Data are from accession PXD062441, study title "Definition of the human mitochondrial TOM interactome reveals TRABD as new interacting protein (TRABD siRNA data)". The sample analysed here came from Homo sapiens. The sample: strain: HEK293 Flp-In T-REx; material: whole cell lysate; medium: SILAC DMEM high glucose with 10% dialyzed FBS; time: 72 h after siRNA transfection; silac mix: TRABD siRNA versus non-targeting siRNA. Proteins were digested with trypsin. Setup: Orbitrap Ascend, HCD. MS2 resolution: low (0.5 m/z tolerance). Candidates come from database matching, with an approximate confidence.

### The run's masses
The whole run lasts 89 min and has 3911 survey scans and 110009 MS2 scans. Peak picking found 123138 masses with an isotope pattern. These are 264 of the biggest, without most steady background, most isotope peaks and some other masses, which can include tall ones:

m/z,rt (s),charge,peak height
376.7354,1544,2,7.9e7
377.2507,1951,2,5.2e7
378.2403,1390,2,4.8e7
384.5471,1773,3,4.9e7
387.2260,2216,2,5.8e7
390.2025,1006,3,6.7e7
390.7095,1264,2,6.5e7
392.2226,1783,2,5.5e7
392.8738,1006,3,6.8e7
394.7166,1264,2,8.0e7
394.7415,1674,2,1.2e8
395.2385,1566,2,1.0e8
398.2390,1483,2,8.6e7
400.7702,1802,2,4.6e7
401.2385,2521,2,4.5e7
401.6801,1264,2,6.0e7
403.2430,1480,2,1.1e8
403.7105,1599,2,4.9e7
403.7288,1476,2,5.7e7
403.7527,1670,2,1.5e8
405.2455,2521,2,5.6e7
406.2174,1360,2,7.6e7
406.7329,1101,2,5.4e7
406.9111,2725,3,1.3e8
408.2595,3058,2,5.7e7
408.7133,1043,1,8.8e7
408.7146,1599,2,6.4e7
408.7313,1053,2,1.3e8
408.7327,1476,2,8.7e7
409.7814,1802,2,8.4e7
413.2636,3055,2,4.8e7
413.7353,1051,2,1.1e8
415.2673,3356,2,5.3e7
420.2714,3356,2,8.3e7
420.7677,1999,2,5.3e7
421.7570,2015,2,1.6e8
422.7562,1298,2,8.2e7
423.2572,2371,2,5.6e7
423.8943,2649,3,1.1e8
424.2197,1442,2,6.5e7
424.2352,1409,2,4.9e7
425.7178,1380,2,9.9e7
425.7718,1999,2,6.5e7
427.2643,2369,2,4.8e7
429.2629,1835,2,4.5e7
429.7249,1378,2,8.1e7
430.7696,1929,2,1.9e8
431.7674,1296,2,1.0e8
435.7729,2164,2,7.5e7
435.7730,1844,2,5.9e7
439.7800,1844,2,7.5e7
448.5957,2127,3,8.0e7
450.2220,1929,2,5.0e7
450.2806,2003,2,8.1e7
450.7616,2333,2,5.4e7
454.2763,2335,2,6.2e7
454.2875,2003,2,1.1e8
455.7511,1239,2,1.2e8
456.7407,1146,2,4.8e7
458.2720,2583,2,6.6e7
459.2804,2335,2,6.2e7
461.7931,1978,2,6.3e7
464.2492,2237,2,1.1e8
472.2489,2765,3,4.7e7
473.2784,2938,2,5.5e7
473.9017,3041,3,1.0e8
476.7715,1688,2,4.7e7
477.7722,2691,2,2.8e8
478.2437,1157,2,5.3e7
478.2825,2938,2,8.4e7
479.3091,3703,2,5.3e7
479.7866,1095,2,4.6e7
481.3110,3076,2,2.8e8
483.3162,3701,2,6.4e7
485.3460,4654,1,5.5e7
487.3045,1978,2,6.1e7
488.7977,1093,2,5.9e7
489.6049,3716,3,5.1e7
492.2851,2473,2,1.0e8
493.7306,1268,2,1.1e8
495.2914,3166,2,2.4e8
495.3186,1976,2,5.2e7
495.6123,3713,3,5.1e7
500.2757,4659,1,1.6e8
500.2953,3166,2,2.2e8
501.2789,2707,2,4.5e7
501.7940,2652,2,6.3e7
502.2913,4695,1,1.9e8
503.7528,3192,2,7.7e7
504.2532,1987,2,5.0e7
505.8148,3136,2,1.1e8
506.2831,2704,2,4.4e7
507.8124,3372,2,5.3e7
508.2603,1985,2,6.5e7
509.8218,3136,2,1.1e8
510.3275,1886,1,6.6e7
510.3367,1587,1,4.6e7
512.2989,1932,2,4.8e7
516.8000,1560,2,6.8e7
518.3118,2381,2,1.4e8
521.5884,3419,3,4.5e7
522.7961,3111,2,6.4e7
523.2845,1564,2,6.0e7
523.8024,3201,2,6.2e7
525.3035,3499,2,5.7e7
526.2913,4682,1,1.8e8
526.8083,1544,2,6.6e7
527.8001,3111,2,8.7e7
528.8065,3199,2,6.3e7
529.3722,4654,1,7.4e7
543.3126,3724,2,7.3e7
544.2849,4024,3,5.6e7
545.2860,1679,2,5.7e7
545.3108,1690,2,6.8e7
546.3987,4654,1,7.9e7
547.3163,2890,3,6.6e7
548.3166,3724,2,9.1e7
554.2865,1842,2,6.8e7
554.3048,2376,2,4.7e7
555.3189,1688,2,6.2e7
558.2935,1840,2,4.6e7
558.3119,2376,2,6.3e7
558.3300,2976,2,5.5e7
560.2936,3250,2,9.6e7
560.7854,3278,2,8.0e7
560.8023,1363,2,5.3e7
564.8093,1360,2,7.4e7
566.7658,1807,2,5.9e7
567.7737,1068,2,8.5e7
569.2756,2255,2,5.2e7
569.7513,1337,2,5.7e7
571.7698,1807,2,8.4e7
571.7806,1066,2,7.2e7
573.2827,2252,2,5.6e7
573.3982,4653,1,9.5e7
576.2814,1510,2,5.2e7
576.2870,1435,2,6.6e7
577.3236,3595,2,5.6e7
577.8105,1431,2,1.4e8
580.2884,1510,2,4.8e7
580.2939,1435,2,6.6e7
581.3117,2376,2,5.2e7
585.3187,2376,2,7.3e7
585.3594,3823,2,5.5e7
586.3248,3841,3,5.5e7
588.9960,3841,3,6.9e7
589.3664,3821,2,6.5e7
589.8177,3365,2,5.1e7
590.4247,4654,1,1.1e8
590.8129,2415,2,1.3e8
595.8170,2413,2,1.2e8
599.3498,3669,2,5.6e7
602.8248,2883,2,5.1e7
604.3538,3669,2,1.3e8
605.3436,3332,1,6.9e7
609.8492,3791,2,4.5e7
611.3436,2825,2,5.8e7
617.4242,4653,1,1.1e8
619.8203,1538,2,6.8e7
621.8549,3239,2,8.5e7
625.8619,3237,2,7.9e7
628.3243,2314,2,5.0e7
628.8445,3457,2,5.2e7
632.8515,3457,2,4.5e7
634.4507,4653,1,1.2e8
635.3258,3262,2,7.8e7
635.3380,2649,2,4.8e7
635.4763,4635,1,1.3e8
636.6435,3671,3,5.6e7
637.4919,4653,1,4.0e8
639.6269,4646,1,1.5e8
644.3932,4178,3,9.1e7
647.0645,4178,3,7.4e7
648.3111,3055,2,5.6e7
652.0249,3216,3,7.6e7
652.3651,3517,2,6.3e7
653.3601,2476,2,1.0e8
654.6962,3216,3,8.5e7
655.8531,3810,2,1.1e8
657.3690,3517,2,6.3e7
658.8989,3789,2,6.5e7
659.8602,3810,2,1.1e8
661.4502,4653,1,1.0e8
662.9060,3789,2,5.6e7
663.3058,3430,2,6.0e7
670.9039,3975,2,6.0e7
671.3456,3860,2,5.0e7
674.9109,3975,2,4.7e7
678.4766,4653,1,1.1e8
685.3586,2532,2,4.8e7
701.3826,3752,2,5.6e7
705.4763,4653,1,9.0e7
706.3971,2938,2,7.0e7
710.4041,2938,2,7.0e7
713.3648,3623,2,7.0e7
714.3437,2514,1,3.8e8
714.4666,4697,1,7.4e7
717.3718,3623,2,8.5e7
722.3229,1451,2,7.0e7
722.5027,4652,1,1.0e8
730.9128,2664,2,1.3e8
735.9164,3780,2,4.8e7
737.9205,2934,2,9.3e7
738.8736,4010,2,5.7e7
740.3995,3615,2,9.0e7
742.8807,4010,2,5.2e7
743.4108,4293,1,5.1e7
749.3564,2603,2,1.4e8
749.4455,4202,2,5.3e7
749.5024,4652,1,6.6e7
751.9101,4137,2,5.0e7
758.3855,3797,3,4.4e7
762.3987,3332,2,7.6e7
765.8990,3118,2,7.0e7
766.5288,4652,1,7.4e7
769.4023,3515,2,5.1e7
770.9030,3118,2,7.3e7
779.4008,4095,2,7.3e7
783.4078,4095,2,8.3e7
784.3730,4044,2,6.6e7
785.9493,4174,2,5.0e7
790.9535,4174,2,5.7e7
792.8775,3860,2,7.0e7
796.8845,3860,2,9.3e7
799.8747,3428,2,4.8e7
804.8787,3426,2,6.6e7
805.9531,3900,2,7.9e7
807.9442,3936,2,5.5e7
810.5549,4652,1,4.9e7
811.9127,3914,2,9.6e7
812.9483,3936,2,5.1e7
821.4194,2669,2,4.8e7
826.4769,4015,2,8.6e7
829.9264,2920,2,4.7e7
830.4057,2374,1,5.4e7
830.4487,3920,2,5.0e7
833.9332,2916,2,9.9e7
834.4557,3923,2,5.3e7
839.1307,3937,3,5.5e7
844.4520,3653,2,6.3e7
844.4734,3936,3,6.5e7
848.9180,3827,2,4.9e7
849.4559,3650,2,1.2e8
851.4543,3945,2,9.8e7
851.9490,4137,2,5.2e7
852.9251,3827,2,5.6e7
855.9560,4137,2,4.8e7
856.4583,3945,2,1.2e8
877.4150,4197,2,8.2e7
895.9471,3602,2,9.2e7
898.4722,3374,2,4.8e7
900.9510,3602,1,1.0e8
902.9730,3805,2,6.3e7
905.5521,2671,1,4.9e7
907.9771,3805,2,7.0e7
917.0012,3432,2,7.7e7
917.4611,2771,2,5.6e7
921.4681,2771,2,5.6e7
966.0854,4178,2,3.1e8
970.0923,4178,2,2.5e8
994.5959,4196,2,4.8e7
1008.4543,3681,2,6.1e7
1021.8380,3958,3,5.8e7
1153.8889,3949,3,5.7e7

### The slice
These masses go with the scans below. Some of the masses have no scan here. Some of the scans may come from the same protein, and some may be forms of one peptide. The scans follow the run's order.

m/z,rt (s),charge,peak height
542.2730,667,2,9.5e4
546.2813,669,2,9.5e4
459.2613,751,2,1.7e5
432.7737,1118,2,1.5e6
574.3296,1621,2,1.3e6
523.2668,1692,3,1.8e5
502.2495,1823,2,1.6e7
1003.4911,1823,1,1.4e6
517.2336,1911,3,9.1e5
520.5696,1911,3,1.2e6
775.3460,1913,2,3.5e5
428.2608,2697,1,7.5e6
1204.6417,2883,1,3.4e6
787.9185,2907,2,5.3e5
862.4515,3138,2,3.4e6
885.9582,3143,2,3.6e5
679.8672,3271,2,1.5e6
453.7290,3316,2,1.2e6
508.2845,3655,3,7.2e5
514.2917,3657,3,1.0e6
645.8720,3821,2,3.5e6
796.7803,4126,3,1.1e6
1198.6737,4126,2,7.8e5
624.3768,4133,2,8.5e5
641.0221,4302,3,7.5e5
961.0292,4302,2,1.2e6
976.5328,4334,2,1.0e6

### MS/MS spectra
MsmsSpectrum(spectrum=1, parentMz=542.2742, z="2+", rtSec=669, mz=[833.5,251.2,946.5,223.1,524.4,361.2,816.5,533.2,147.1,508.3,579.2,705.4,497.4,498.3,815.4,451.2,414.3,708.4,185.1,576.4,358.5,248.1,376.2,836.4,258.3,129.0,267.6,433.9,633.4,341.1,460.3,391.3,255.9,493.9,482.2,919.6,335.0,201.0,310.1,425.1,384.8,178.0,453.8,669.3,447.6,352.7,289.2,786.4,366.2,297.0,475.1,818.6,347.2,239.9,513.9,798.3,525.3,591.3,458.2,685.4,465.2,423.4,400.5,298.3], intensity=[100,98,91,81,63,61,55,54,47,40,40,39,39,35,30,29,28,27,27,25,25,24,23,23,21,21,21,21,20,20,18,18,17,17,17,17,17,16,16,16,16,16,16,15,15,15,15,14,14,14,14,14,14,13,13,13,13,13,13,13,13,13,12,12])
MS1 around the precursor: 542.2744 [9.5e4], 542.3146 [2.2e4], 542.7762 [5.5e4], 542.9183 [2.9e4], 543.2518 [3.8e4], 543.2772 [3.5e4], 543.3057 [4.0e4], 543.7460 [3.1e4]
Possible sequences:
  HLQEAEQTK, probability 0.99
Source protein: Importin-9 (IPO9, Q96P70)
Explained peaks: 147.1 y(1); 248.1 y(2); 376.2 y(3); 576.4 y(5); 705.4 y(6); 833.5 y(7); 946.5 y(8); 251.2 b(2); 508.3 b(4); 579.2 b(5); 708.4 b(6); 836.4 b(7); 815.4 y(7)-18; 361.2 b(3)-18; 223.1 a(2); 533.2 prec-18^2+

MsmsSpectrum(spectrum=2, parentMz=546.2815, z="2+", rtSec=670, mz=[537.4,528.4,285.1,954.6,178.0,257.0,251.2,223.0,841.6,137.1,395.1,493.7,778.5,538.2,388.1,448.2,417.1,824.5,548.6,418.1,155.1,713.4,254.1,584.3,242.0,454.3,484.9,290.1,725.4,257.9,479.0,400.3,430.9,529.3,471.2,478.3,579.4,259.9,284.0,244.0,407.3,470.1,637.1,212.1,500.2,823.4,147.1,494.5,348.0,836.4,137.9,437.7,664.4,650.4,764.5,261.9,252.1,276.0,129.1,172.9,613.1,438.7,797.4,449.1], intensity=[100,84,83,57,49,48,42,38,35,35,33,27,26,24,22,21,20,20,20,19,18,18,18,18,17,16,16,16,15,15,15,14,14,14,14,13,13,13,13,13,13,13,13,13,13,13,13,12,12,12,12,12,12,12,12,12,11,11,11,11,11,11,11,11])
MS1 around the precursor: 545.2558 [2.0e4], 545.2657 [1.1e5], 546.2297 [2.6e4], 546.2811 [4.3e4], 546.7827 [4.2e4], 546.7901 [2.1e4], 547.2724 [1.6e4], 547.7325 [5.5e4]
Relative to scan 1, the neutral mass is about 8.01 Da heavier. The peaks in common include that scan's b(2), b(5) and b(7). Shifted by that mass: scan 1's y(1) to 155.1, y(5) to 584.3, y(6) to 713.4, y(7) to 841.6, y(8) to 954.6.
Possible sequences:
  HLQEAEQTK[Label:13C(6)15N(2)], probability 0.99
Source protein: Importin-9 (IPO9, Q96P70)
Explained peaks: 155.1 y(1); 257.0 y(4)^2+; 584.3 y(5); 713.4 y(6); 841.6 y(7); 954.6 y(8); 251.2 b(2); 579.4 b(5); 836.4 b(7); 137.1 y(1)-18; 823.4 y(7)-18; 824.5 y(7)-17; 223.0 a(2); 537.4 prec-18^2+

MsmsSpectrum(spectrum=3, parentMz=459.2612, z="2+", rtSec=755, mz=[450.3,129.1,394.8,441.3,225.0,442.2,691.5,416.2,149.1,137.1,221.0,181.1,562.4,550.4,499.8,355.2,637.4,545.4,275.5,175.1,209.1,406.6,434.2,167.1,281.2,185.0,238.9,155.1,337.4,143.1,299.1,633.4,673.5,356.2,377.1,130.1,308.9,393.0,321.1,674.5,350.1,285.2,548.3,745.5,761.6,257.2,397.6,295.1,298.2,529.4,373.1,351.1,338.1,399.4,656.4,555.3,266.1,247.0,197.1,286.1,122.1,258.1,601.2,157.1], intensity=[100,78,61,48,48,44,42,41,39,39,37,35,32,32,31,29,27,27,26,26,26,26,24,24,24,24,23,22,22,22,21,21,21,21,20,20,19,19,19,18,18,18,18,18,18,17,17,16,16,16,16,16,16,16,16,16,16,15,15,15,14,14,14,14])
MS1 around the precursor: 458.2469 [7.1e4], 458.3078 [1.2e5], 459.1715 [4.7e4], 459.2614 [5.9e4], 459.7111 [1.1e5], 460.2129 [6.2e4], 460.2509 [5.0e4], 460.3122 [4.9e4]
Possible sequences:
  EPEQLR[Label:13C(6)15N(4)]K[Label:13C(6)15N(2)], probability 0.99
Source protein: Heterogeneous nuclear ribonucleoprotein A1 (HNRNPA1, P09651) (or a close relative)
Explained peaks: 155.1 y(1); 321.1 y(2); 434.2 y(3); 562.4 y(4); 691.5 y(5); 394.8 y(6)^2+; 137.1 y(1)-18; 209.1 b(2)-18; 338.1 b(3)-18; 745.5 b(6)-18; 450.3 prec-18^2+

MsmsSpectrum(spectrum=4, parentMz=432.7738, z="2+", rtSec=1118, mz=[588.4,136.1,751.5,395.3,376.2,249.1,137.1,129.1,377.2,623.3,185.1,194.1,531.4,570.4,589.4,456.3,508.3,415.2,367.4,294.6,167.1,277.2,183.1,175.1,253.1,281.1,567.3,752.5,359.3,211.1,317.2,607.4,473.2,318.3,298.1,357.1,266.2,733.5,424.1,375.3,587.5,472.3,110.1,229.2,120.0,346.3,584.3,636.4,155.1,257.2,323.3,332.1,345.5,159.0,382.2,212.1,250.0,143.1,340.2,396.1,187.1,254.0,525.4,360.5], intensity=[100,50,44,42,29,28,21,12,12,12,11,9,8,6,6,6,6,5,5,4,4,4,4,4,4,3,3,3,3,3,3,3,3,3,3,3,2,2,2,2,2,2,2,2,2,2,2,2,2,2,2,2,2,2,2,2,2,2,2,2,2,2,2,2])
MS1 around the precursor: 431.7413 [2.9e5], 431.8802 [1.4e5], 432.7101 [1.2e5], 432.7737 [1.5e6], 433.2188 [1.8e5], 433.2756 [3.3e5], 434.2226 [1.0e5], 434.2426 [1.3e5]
Possible sequences:
  LYGK[Label:13C(6)15N(2)]PIR[Label:13C(6)15N(4)], probability 0.99
Source protein: Splicing factor 3B subunit 4 (SF3B4, Q15427)
Explained peaks: 185.1 y(1); 395.3 y(3); 531.4 y(4); 266.2 y(4)^2+; 588.4 y(5); 751.5 y(6); 376.2 y(6)^2+; 277.2 b(2); 567.3 b(5); 570.4 y(5)-18; 733.5 y(6)-18; 249.1 a(2); 136.1 imm(Y); 396.1 y(3) isotope; 589.4 y(5) isotope; 752.5 y(6) isotope

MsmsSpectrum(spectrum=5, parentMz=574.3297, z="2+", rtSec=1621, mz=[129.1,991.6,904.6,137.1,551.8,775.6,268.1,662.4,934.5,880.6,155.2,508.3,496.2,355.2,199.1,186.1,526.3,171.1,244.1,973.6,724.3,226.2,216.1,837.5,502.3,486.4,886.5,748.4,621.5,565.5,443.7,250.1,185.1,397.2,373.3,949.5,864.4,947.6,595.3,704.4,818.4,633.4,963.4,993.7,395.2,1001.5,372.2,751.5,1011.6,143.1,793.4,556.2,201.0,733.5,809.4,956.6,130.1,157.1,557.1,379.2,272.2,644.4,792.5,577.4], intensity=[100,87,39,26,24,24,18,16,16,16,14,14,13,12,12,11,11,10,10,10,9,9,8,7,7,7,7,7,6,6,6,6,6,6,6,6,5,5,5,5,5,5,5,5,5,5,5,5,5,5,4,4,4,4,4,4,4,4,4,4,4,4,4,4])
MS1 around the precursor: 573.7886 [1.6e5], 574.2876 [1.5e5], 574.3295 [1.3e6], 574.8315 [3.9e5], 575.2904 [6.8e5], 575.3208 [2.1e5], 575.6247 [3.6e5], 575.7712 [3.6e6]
Possible sequences:
  RSRHGPGRPK, probability 0.95
Source protein: Protein AF-17 (MLLT6, P55198)
Explained peaks: 904.6 y(8); 991.6 y(9); 496.2 y(9)^2+; 1001.5 b(9); 577.4 b(5)-17; 886.5 b(8)-18; 129.1 a(1); 216.1 a(2); 226.2 b(2)-18 or y(2)-18; 244.1 y(2) or b(2); 973.6 y(9)-18 or a(9); 565.5 prec-18^2+

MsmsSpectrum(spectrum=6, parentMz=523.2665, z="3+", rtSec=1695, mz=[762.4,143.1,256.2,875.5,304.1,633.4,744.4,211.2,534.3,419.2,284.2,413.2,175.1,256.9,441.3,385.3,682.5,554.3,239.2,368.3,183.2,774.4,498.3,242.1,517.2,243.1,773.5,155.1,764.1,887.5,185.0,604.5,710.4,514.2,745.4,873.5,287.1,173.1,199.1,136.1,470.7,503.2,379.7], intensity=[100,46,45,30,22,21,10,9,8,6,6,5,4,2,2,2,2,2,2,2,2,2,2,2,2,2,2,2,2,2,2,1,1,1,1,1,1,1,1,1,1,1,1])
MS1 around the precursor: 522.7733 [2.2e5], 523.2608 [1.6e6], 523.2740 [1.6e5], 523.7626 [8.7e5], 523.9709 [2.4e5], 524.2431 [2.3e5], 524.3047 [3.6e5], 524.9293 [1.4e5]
Possible sequences:
  LQMEQQQQLQQR[Label:13C(6)15N(4)], probability 0.75
  QLRSDLSSFDMLR, probability 0.10
Source protein: Mitochondrial import receptor subunit TOM22 homolog (TOMM22, Q9NS69), if the peptide is right
Explained peaks (first sequence): 441.3 y(3); 554.3 y(4); 682.5 y(5); 534.3 y(8)^2+

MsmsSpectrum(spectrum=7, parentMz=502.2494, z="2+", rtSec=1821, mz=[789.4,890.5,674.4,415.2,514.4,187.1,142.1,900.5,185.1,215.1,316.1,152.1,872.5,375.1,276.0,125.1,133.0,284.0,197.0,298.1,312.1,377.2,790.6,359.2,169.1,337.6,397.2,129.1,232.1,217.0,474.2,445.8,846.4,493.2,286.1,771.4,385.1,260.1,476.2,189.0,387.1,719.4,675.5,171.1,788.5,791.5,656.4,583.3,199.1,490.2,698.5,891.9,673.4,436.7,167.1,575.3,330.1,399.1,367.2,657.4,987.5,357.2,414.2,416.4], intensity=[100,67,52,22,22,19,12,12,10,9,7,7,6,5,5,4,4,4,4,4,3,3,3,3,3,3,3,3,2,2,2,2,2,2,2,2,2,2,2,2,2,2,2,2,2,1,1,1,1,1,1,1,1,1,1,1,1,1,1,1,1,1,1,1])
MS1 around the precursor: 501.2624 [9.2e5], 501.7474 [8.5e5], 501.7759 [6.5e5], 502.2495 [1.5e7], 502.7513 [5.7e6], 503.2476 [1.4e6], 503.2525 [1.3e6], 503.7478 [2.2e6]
Possible sequences:
  LTDC[Carbamidomethyl]VVMR[Label:13C(6)15N(4)], probability 0.99
Source protein: Heterogeneous nuclear ribonucleoprotein A1 (HNRNPA1, P09651) (or a close relative)
Explained peaks: 185.1 y(1); 316.1 y(2); 415.2 y(3); 514.4 y(4); 674.4 y(5); 337.6 y(5)^2+; 789.4 y(6); 890.5 y(7); 445.8 y(7)^2+; 215.1 b(2); 298.1 y(2)-18; 397.2 y(3)-18; 872.5 y(7)-18; 197.0 b(2)-18; 312.1 b(3)-18; 187.1 a(2); 416.4 y(3) isotope; 675.5 y(5) isotope; 790.6 y(6) isotope

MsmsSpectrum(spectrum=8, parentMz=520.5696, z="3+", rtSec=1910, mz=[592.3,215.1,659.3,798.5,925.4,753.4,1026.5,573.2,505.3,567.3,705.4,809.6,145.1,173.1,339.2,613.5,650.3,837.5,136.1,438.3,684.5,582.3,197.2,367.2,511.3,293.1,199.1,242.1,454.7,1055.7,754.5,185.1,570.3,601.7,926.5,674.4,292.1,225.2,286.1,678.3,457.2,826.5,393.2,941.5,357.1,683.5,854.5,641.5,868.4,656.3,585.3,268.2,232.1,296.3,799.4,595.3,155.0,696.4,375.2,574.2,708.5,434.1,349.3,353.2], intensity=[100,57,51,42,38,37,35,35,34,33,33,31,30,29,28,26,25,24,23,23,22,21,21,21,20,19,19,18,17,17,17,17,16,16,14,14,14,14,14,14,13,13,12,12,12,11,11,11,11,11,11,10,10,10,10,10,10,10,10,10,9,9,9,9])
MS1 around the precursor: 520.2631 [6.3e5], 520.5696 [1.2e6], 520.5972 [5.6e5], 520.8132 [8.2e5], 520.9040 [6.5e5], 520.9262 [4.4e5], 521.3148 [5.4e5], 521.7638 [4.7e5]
Possible sequences:
  ELPGHTGYLSC[Carbamidomethyl]C[Carbamidomethyl]R[Label:13C(6)15N(4)], probability 0.99
Source protein: Guanine nucleotide-binding protein G(I)/G(S)/G(T) subunit beta-2 (GNB2, P62879) (or a close relative)
Explained peaks: 185.1 y(1); 173.1 y(2)^2+; 505.3 y(3); 592.3 y(4); 705.4 y(5); 353.2 y(5)^2+; 868.4 y(6); 925.4 y(7); 1026.5 y(8); 582.3 y(9)^2+; 659.3 y(11)^2+; 1055.7 b(10); 225.2 b(2)-18; 674.4 b(7)-18; 215.1 a(2); 136.1 imm(Y); 926.5 y(7) isotope

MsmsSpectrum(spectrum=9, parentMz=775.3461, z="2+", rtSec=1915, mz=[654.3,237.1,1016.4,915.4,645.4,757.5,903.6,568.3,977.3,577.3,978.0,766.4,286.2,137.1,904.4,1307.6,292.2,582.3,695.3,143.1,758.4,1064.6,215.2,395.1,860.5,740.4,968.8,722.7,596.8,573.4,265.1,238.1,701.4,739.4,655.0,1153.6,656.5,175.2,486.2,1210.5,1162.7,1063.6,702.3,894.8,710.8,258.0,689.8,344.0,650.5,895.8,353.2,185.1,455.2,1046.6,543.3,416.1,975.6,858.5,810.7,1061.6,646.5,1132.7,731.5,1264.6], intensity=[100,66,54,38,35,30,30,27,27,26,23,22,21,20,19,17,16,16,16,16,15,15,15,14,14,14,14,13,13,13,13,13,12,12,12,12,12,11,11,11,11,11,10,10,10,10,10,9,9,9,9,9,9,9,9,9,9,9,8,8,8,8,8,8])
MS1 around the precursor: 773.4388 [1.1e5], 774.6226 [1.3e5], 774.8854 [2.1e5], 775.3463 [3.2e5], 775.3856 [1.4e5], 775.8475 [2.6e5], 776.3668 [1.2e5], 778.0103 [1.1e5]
Compared with scan 8, the neutral mass is about 10.01 Da lighter. Moved by the same mass: scan 8's y(1) to 175.2, y(4) to 582.3, y(5) to 695.3, y(6) to 858.5, y(7) to 915.4.
Possible sequences:
  ELPGHTGYLSC[Carbamidomethyl]C[Carbamidomethyl]R, probability 0.99
Source protein: Guanine nucleotide-binding protein G(I)/G(S)/G(T) subunit beta-2 (GNB2, P62879) (or a close relative)
Explained peaks: 175.2 y(1); 582.3 y(4); 695.3 y(5); 858.5 y(6); 915.4 y(7); 1016.4 y(8); 1153.6 y(9); 577.3 y(9)^2+; 1210.5 y(10); 1307.6 y(11); 654.3 y(11)^2+; 645.4 y(11)-18^2+; 215.2 a(2); 766.4 prec-18^2+

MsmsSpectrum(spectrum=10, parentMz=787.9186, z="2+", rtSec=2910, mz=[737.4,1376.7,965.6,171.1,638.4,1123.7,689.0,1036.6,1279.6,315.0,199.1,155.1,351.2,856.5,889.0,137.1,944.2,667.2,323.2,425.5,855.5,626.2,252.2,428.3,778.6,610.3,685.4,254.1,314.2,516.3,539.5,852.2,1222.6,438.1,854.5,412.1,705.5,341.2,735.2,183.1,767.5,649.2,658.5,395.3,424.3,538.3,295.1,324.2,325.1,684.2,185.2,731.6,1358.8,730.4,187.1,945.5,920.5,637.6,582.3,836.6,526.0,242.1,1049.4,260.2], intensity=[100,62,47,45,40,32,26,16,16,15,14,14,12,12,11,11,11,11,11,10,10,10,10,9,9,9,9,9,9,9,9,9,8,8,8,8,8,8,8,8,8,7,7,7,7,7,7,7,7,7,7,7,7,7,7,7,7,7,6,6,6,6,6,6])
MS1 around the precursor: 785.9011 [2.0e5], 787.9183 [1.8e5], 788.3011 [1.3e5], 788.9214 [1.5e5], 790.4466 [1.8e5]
Possible sequences:
  TPPGVSAPTEPLLC[Carbamidomethyl]K[Label:13C(6)15N(2)], probability 0.99
Source protein: RNA-binding motif, single-stranded-interacting protein 1 (RBMS1, P29558)
Explained peaks: 155.1 y(1); 428.3 y(3); 638.4 y(5); 767.5 y(6); 965.6 y(8); 1036.6 y(9); 1123.7 y(10); 1222.6 y(11); 1279.6 y(12); 1376.7 y(13); 689.0 y(13)^2+; 737.4 y(14)^2+; 199.1 b(2); 539.5 b(6); 610.3 b(7); 137.1 y(1)-18; 1358.8 y(13)-18; 920.5 b(10)-17; 171.1 a(2); 325.1 a(4); 424.3 a(5); 582.3 a(7)

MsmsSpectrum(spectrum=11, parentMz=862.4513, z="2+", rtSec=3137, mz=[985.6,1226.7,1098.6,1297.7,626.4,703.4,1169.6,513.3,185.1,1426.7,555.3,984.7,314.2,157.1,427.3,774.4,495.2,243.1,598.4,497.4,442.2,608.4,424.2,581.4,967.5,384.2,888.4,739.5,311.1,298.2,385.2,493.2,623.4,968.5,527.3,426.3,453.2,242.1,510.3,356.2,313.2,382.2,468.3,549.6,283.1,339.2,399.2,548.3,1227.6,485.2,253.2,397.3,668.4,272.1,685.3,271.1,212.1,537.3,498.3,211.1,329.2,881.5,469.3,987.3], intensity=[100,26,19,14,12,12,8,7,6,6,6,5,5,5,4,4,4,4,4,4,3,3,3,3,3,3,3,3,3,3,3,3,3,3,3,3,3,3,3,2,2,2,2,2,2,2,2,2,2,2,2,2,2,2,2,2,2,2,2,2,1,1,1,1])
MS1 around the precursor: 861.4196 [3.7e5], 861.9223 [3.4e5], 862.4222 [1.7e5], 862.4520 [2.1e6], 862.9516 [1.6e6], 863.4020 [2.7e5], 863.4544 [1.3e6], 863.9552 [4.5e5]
Possible sequences:
  ALLEAGALPNAPNSYGR[Label:13C(6)15N(4)], probability 0.99
Source protein: Cyclin-dependent kinase inhibitor 2A (CDKN2A, P42771)
Explained peaks: 242.1 y(2); 703.4 y(6); 774.4 y(7); 888.4 y(8); 985.6 y(9); 493.2 y(9)^2+; 1098.6 y(10); 1169.6 y(11); 1226.7 y(12); 1297.7 y(13); 1426.7 y(14); 298.2 b(3); 427.3 b(4); 555.3 b(6); 626.4 b(7); 739.5 b(8); 967.5 y(9)-18; 608.4 b(7)-18; 157.1 a(2); 527.3 a(6); 598.4 a(7); 1227.6 y(12) isotope

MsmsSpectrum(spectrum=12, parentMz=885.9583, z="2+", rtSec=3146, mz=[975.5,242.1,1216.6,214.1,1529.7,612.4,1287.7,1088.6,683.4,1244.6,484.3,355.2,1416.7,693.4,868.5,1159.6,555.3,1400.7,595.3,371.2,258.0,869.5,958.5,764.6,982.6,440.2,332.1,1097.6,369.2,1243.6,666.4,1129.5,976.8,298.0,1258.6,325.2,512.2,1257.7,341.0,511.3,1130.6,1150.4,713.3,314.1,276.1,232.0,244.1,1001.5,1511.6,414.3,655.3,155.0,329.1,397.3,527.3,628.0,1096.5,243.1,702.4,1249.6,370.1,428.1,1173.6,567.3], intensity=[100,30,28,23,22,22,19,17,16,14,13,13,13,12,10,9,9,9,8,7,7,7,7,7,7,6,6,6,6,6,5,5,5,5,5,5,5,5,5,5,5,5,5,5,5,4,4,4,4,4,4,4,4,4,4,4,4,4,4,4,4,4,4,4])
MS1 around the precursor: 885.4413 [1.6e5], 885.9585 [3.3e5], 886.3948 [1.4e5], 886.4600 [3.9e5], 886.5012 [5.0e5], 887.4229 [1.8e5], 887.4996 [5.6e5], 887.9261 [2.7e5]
Possible sequences:
  [Carbamidomethyl]-ALLEAGALPNAPNSYGR, probability 0.75
Source protein: Cyclin-dependent kinase inhibitor 2A (CDKN2A, P42771), if the peptide is right
Explained peaks: 693.4 y(6); 975.5 y(9); 1088.6 y(10); 1159.6 y(11); 1216.6 y(12); 1287.7 y(13); 1416.7 y(14); 1529.7 y(15); 242.1 b(2); 355.2 b(3); 484.3 b(4); 555.3 b(5); 612.4 b(6); 683.4 b(7); 958.5 y(9)-17; 595.3 b(6)-17; 666.4 b(7)-17; 527.3 a(5); 214.1 a(2) or y(2)-18

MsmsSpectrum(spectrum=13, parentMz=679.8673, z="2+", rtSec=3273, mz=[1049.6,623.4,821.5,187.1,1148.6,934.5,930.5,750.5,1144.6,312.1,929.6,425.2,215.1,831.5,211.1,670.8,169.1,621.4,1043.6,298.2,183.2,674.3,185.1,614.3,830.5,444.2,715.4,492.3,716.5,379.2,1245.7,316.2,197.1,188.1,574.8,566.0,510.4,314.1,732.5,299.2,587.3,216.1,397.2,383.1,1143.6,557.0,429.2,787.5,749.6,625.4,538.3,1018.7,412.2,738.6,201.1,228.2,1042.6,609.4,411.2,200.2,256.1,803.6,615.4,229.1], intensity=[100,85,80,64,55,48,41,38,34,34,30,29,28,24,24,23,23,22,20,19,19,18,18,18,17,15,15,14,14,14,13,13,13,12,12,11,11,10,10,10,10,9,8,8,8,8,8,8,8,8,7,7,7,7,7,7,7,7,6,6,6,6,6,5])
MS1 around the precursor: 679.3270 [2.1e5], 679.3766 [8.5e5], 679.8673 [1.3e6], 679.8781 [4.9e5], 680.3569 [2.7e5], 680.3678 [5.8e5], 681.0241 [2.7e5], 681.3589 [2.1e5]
Possible sequences:
  LPVDLAEELGHR[Label:13C(6)15N(4)], probability 0.99
Source protein: Cyclin-dependent kinase inhibitor 2A (CDKN2A, P42771)
Explained peaks: 185.1 y(1); 379.2 y(3); 492.3 y(4); 621.4 y(5); 750.5 y(6); 821.5 y(7); 411.2 y(7)^2+; 934.5 y(8); 1049.6 y(9); 1148.6 y(10); 574.8 y(10)^2+; 1245.7 y(11); 623.4 y(11)^2+; 211.1 b(2); 425.2 b(4); 538.3 b(5); 609.4 b(6); 738.6 b(7); 803.6 y(7)-18; 566.0 y(10)-18^2+; 614.3 y(11)-18^2+; 183.2 a(2); 397.2 a(4); 510.4 a(5); 670.8 prec-18^2+

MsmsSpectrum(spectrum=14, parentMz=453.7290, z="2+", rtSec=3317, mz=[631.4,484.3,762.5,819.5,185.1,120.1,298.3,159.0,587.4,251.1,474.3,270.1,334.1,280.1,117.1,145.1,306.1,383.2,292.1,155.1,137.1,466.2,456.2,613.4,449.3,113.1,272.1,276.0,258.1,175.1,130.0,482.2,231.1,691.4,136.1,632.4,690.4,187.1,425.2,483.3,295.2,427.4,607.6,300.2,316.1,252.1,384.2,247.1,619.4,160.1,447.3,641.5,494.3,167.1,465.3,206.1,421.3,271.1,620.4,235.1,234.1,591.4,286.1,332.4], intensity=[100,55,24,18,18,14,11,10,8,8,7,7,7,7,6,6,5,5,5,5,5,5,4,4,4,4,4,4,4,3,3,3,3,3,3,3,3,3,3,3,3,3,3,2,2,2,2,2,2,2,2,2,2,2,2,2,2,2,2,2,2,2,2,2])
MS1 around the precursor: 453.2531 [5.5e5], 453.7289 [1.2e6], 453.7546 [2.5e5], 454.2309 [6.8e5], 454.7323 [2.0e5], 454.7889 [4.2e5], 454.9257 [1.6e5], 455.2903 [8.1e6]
Possible sequences:
  SGMFWLR[Label:13C(6)15N(4)], probability 0.99
Source protein: Cytochrome b-c1 complex subunit 1, mitochondrial (UQCRC1, P31930)
Explained peaks: 185.1 y(1); 298.3 y(2); 484.3 y(3); 631.4 y(4); 762.5 y(5); 819.5 y(6); 145.1 b(2); 258.1 b(3)-18; 591.4 b(5)-18; 117.1 a(2); 120.1 imm(F); 159.0 imm(W); 632.4 y(4) isotope

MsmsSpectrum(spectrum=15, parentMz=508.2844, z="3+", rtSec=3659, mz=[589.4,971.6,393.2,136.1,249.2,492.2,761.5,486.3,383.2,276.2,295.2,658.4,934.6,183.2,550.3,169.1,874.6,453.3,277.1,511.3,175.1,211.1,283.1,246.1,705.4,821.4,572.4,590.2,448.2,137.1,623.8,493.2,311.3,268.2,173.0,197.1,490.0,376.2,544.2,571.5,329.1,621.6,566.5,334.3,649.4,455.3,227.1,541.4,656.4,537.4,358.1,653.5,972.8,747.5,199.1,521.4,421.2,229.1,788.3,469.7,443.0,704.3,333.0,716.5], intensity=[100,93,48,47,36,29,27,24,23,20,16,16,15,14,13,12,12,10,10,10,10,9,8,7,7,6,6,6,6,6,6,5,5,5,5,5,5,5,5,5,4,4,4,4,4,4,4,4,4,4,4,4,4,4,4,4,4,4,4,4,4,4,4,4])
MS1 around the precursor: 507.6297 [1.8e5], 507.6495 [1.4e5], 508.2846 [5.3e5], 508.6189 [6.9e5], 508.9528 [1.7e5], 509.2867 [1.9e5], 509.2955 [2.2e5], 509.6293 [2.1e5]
Possible sequences:
  LYFKPIGDPVFAR, probability 0.99
Source protein: Structural maintenance of chromosomes flexible hinge domain-containing protein 1 (SMCHD1, A6NHR9)
Explained peaks: 175.1 y(1); 246.1 y(2); 393.2 y(3); 492.2 y(4); 589.4 y(5); 295.2 y(5)^2+; 704.3 y(6); 761.5 y(7); 874.6 y(8); 971.6 y(9); 486.3 y(9)^2+; 550.3 y(10)^2+; 623.8 y(11)^2+; 705.4 y(12)^2+; 649.4 b(5); 934.6 b(8); 229.1 y(2)-17; 376.2 y(3)-17; 249.2 a(2); 136.1 imm(Y); 493.2 y(4) isotope; 590.2 y(5) isotope; 972.8 y(9) isotope

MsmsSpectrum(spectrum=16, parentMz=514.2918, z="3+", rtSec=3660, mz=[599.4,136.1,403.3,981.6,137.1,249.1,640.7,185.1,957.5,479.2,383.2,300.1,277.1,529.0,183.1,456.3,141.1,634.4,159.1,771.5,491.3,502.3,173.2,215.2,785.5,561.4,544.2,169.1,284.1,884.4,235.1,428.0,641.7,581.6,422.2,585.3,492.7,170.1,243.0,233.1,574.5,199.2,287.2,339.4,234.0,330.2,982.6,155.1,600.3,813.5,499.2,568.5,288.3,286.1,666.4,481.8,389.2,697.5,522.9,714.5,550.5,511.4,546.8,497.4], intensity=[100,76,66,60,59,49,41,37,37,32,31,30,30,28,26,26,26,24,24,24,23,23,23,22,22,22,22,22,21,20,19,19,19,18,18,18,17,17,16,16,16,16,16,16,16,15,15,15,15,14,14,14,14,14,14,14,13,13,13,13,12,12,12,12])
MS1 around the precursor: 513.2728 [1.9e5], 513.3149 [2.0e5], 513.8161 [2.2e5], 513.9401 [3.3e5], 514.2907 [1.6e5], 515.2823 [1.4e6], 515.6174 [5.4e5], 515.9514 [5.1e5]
Possible sequences:
  LYFK[Label:13C(6)15N(2)]PIGDPVFAR[Label:13C(6)15N(4)], probability 0.99
Source protein: Structural maintenance of chromosomes flexible hinge domain-containing protein 1 (SMCHD1, A6NHR9)
Explained peaks: 185.1 y(1); 403.3 y(3); 502.3 y(4); 599.4 y(5); 771.5 y(7); 981.6 y(9); 491.3 y(9)^2+; 277.1 b(2); 634.4 b(11)-18^2+; 249.1 a(2); 714.5 y(12)^2+ or y(6); 136.1 imm(Y); 600.3 y(5) isotope; 982.6 y(9) isotope

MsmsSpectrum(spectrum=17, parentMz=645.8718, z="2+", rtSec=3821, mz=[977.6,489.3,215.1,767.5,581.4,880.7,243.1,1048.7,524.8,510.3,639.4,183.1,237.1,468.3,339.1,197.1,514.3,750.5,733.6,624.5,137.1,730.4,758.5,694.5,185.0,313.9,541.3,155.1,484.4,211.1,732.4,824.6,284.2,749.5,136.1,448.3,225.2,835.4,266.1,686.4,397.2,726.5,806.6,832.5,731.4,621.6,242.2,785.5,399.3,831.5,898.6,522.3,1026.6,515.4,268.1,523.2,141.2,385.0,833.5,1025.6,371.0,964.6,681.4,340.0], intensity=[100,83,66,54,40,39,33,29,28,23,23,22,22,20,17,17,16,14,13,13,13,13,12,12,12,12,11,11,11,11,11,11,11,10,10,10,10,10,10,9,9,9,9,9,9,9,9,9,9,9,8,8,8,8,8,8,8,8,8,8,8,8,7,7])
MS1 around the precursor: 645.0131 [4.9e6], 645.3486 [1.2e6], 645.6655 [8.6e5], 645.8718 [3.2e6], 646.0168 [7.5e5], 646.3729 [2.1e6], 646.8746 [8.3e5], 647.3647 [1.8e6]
Possible sequences:
  ELAPLQELIEK[Label:13C(6)15N(2)], probability 0.99
Source protein: MOB kinase activator 1A (MOB1A, Q9H8S9) (or a close relative)
Explained peaks: 155.1 y(1); 284.2 y(2); 397.2 y(3); 510.3 y(4); 639.4 y(5); 767.5 y(6); 880.7 y(7); 977.6 y(8); 489.3 y(8)^2+; 1048.7 y(9); 581.4 y(10)^2+; 243.1 b(2); 137.1 y(1)-18; 749.5 y(6)-18; 225.2 b(2)-18; 215.1 a(2)

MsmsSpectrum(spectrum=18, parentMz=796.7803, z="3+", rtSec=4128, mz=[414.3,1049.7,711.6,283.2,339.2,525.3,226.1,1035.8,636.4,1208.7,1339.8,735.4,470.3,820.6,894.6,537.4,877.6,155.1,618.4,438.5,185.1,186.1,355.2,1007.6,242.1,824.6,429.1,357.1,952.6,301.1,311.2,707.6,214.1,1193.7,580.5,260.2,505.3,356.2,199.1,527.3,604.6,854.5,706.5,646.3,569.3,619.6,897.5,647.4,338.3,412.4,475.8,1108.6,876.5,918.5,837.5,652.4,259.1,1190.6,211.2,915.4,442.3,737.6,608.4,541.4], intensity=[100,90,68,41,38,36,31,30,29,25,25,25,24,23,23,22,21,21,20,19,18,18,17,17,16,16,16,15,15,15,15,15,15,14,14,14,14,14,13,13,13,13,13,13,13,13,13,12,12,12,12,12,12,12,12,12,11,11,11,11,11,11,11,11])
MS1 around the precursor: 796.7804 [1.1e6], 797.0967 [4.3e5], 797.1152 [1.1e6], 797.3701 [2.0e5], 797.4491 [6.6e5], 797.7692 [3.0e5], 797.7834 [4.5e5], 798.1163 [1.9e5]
Possible sequences:
  QILLGPNTGLSGGMPGALPSLPGKI, probability 0.98
Source protein: Mitochondrial import receptor subunit TOM22 homolog (TOMM22, Q9NS69)
Explained peaks: 260.2 y(2); 414.3 y(4); 527.3 y(5); 711.6 y(7); 824.6 y(8); 952.6 y(10); 1049.7 y(11); 242.1 b(2); 355.2 b(3); 525.3 b(5); 837.5 b(8); 894.6 b(9); 1007.6 b(10); 1208.7 b(13); 1339.8 b(14); 338.3 b(3)-17; 876.5 b(9)-18; 214.1 a(2); 877.6 y(9)-18 or b(9)-17

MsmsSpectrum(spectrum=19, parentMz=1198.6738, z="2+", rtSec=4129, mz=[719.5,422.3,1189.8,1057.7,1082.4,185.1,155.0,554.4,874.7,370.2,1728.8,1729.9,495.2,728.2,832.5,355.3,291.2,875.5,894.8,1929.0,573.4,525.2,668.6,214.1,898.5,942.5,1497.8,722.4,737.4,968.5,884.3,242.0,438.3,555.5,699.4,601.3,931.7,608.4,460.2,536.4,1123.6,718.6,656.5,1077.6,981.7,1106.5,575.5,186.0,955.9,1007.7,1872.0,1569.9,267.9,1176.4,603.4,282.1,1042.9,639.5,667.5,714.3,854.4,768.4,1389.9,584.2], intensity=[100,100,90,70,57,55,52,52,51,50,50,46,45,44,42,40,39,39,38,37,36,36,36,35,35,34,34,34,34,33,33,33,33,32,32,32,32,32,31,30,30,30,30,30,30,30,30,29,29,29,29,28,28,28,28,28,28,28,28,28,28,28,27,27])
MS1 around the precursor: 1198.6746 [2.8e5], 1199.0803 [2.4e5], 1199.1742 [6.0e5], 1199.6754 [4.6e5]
Compared with scan 18, the neutral mass is about 8.01 Da heavier. Recurring here: scan 18's b(2), b(3), b(5), b(9) and b(10). Shifted by that mass: scan 18's y(4) to 422.3, y(7) to 719.5, y(8) to 832.5, y(11) to 1057.7.
Possible sequences:
  QILLGPNTGLSGGMPGALPSLPGK[Label:13C(6)15N(2)]I, probability 0.85
Source protein: Mitochondrial import receptor subunit TOM22 homolog (TOMM22, Q9NS69)
Explained peaks: 422.3 y(4); 719.5 y(7); 832.5 y(8); 1057.7 y(11); 1389.9 y(15); 1872.0 y(20); 1929.0 y(21); 242.0 b(2); 355.3 b(3); 525.2 b(5); 894.8 b(9); 1007.7 b(10); 718.6 b(7)-18; 1077.6 b(11)-17; 214.1 a(2); 1189.8 prec-18^2+

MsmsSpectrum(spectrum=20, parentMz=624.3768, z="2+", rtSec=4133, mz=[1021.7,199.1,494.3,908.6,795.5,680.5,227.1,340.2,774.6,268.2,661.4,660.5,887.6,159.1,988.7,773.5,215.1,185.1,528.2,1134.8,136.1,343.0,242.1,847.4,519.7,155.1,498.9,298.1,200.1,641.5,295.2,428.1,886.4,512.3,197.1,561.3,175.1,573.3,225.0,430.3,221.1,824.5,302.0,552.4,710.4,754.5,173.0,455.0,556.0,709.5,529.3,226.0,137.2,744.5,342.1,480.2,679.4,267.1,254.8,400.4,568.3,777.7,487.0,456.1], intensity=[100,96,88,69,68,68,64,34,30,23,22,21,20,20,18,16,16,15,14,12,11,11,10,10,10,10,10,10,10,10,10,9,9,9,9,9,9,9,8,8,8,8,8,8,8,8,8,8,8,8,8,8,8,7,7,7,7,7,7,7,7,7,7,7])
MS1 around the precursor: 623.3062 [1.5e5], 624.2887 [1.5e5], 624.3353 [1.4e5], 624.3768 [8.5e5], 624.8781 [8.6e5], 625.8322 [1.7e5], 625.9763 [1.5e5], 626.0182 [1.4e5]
Possible sequences:
  LLLIDWPELK[Label:13C(6)15N(2)], probability 0.99
Source protein: Structural maintenance of chromosomes flexible hinge domain-containing protein 1 (SMCHD1, A6NHR9)
Explained peaks: 155.1 y(1); 268.2 y(2); 494.3 y(4); 680.5 y(5); 795.5 y(6); 908.6 y(7); 455.0 y(7)^2+; 1021.7 y(8); 1134.8 y(9); 227.1 b(2); 340.2 b(3); 568.3 b(5); 754.5 b(6); 777.7 y(6)-18; 199.1 a(2); 159.1 imm(W)

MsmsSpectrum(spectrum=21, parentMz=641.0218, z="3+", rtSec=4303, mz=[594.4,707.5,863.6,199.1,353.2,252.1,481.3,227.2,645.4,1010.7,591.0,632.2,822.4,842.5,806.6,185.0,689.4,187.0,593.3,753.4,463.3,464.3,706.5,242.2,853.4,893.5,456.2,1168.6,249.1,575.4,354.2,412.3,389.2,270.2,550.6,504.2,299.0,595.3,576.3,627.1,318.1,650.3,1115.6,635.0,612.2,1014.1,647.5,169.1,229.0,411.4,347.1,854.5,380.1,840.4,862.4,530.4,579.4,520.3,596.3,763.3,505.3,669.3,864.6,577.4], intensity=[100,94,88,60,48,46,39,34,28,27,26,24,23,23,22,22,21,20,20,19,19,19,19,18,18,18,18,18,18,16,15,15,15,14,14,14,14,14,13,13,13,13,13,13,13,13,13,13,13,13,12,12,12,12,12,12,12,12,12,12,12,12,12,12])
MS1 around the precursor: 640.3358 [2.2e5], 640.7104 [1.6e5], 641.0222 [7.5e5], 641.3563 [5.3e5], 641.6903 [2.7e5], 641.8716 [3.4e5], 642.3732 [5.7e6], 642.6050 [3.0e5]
Possible sequences:
  LLYDTFSAFGVILQTPK[Label:13C(6)15N(2)], probability 0.99
Source protein: Splicing factor 3B subunit 4 (SF3B4, Q15427)
Explained peaks: 252.1 y(2); 353.2 y(3); 481.3 y(4); 594.4 y(5); 707.5 y(6); 806.6 y(7); 863.6 y(8); 1010.7 y(9); 227.2 b(2); 753.4 b(6); 840.4 b(7); 456.2 b(8)^2+; 1115.6 b(10); 463.3 y(4)-18; 464.3 y(4)-17; 893.5 b(8)-18; 199.1 a(2); 635.0 prec-18^3+; 354.2 y(3) isotope; 595.3 y(5) isotope; 864.6 y(8) isotope

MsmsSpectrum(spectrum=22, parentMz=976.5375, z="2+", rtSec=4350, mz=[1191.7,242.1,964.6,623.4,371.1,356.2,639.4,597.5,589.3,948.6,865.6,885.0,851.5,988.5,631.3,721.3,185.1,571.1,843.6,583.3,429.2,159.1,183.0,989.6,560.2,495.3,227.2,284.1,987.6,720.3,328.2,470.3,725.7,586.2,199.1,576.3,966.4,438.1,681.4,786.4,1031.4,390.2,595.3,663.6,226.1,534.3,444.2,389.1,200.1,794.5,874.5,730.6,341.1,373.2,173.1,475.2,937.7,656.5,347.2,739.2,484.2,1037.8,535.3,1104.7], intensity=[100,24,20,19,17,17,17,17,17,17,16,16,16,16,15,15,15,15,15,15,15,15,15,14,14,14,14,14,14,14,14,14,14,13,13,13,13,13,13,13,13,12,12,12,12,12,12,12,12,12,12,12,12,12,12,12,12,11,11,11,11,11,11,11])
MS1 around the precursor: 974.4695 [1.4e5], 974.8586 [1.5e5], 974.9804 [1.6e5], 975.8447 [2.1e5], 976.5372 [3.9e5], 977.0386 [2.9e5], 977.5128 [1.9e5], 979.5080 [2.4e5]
Possible sequences:
  LQEYNIPGVIQSVIGWK[Label:13C(6)15N(2)], probability 0.30
  DGSLRVNGGRPVLRSSPGK, probability 0.05
Source protein: Phosphatidate cytidylyltransferase 2 (CDS2, O95674), if the peptide is right
Explained peaks (first sequence): 341.1 y(2); 1191.7 y(11); 242.1 b(2); 371.1 b(3); 534.3 b(4); 631.3 b(5)-17; 159.1 imm(W)

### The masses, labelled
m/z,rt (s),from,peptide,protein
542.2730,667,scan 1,HLQEAEQTK,IPO9
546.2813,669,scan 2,HLQEAEQTK[Label:13C(6)15N(2)],IPO9
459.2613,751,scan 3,EPEQLR[Label:13C(6)15N(4)]K[Label:13C(6)15N(2)],HNRNPA1 (or a close relative)
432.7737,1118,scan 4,LYGK[Label:13C(6)15N(2)]PIR[Label:13C(6)15N(4)],SF3B4
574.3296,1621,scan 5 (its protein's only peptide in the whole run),RSRHGPGRPK,MLLT6 (rests on one peptide)
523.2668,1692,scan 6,LQMEQQQQLQQR[Label:13C(6)15N(4)] (uncertain),"TOMM22, if the peptide is right"
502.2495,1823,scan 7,LTDC[Carbamidomethyl]VVMR[Label:13C(6)15N(4)],HNRNPA1 (or a close relative)
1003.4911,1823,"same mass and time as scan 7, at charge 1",LTDC[Carbamidomethyl]VVMR[Label:13C(6)15N(4)],HNRNPA1 (or a close relative)
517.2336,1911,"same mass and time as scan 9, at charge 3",ELPGHTGYLSC[Carbamidomethyl]C[Carbamidomethyl]R,GNB2 (or a close relative)
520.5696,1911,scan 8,ELPGHTGYLSC[Carbamidomethyl]C[Carbamidomethyl]R[Label:13C(6)15N(4)],GNB2 (or a close relative)
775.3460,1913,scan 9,ELPGHTGYLSC[Carbamidomethyl]C[Carbamidomethyl]R,GNB2 (or a close relative)
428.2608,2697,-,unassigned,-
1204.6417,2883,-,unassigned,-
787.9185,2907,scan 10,TPPGVSAPTEPLLC[Carbamidomethyl]K[Label:13C(6)15N(2)],RBMS1
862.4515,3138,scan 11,ALLEAGALPNAPNSYGR[Label:13C(6)15N(4)],CDKN2A
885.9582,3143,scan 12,[Carbamidomethyl]-ALLEAGALPNAPNSYGR (uncertain),"CDKN2A, if the peptide is right"
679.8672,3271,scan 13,LPVDLAEELGHR[Label:13C(6)15N(4)],CDKN2A
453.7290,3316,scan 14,SGMFWLR[Label:13C(6)15N(4)],UQCRC1
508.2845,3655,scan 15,LYFKPIGDPVFAR,SMCHD1
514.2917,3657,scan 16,LYFK[Label:13C(6)15N(2)]PIGDPVFAR[Label:13C(6)15N(4)],SMCHD1
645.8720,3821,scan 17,ELAPLQELIEK[Label:13C(6)15N(2)],MOB1A (or a close relative)
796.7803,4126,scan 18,QILLGPNTGLSGGMPGALPSLPGKI,TOMM22
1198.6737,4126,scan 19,QILLGPNTGLSGGMPGALPSLPGK[Label:13C(6)15N(2)]I,TOMM22
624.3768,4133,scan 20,LLLIDWPELK[Label:13C(6)15N(2)],SMCHD1
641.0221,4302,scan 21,LLYDTFSAFGVILQTPK[Label:13C(6)15N(2)],SF3B4
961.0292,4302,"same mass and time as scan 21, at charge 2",LLYDTFSAFGVILQTPK[Label:13C(6)15N(2)],SF3B4
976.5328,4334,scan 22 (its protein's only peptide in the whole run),LQEYNIPGVIQSVIGWK[Label:13C(6)15N(2)] (only a guess),"CDS2, if the peptide is right (rests on one peptide)"

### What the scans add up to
- Scans 3 and 7: 2 peptides of Heterogeneous nuclear ribonucleoprotein A1 (HNRNPA1, P09651). These scans cover residues 9-15 and 40-47 of its 372 residues. Each could also come from a close relative.
- Scans 4 and 21: 2 peptides of Splicing factor 3B subunit 4 (SF3B4, Q15427). These scans cover residues 79-85 and 115-131 of its 424 residues.
- Scans 11 and 13: 2 peptides of Cyclin-dependent kinase inhibitor 2A (CDKN2A, P42771). These scans cover residues 30-46 and 113-124 of its 156 residues. Scan 12 may belong here too.
- Scans 15, 16 and 20: 2 peptides of Structural maintenance of chromosomes flexible hinge domain-containing protein 1 (SMCHD1, A6NHR9). These scans cover residues 1257-1266 and 1799-1811 of its 2005 residues.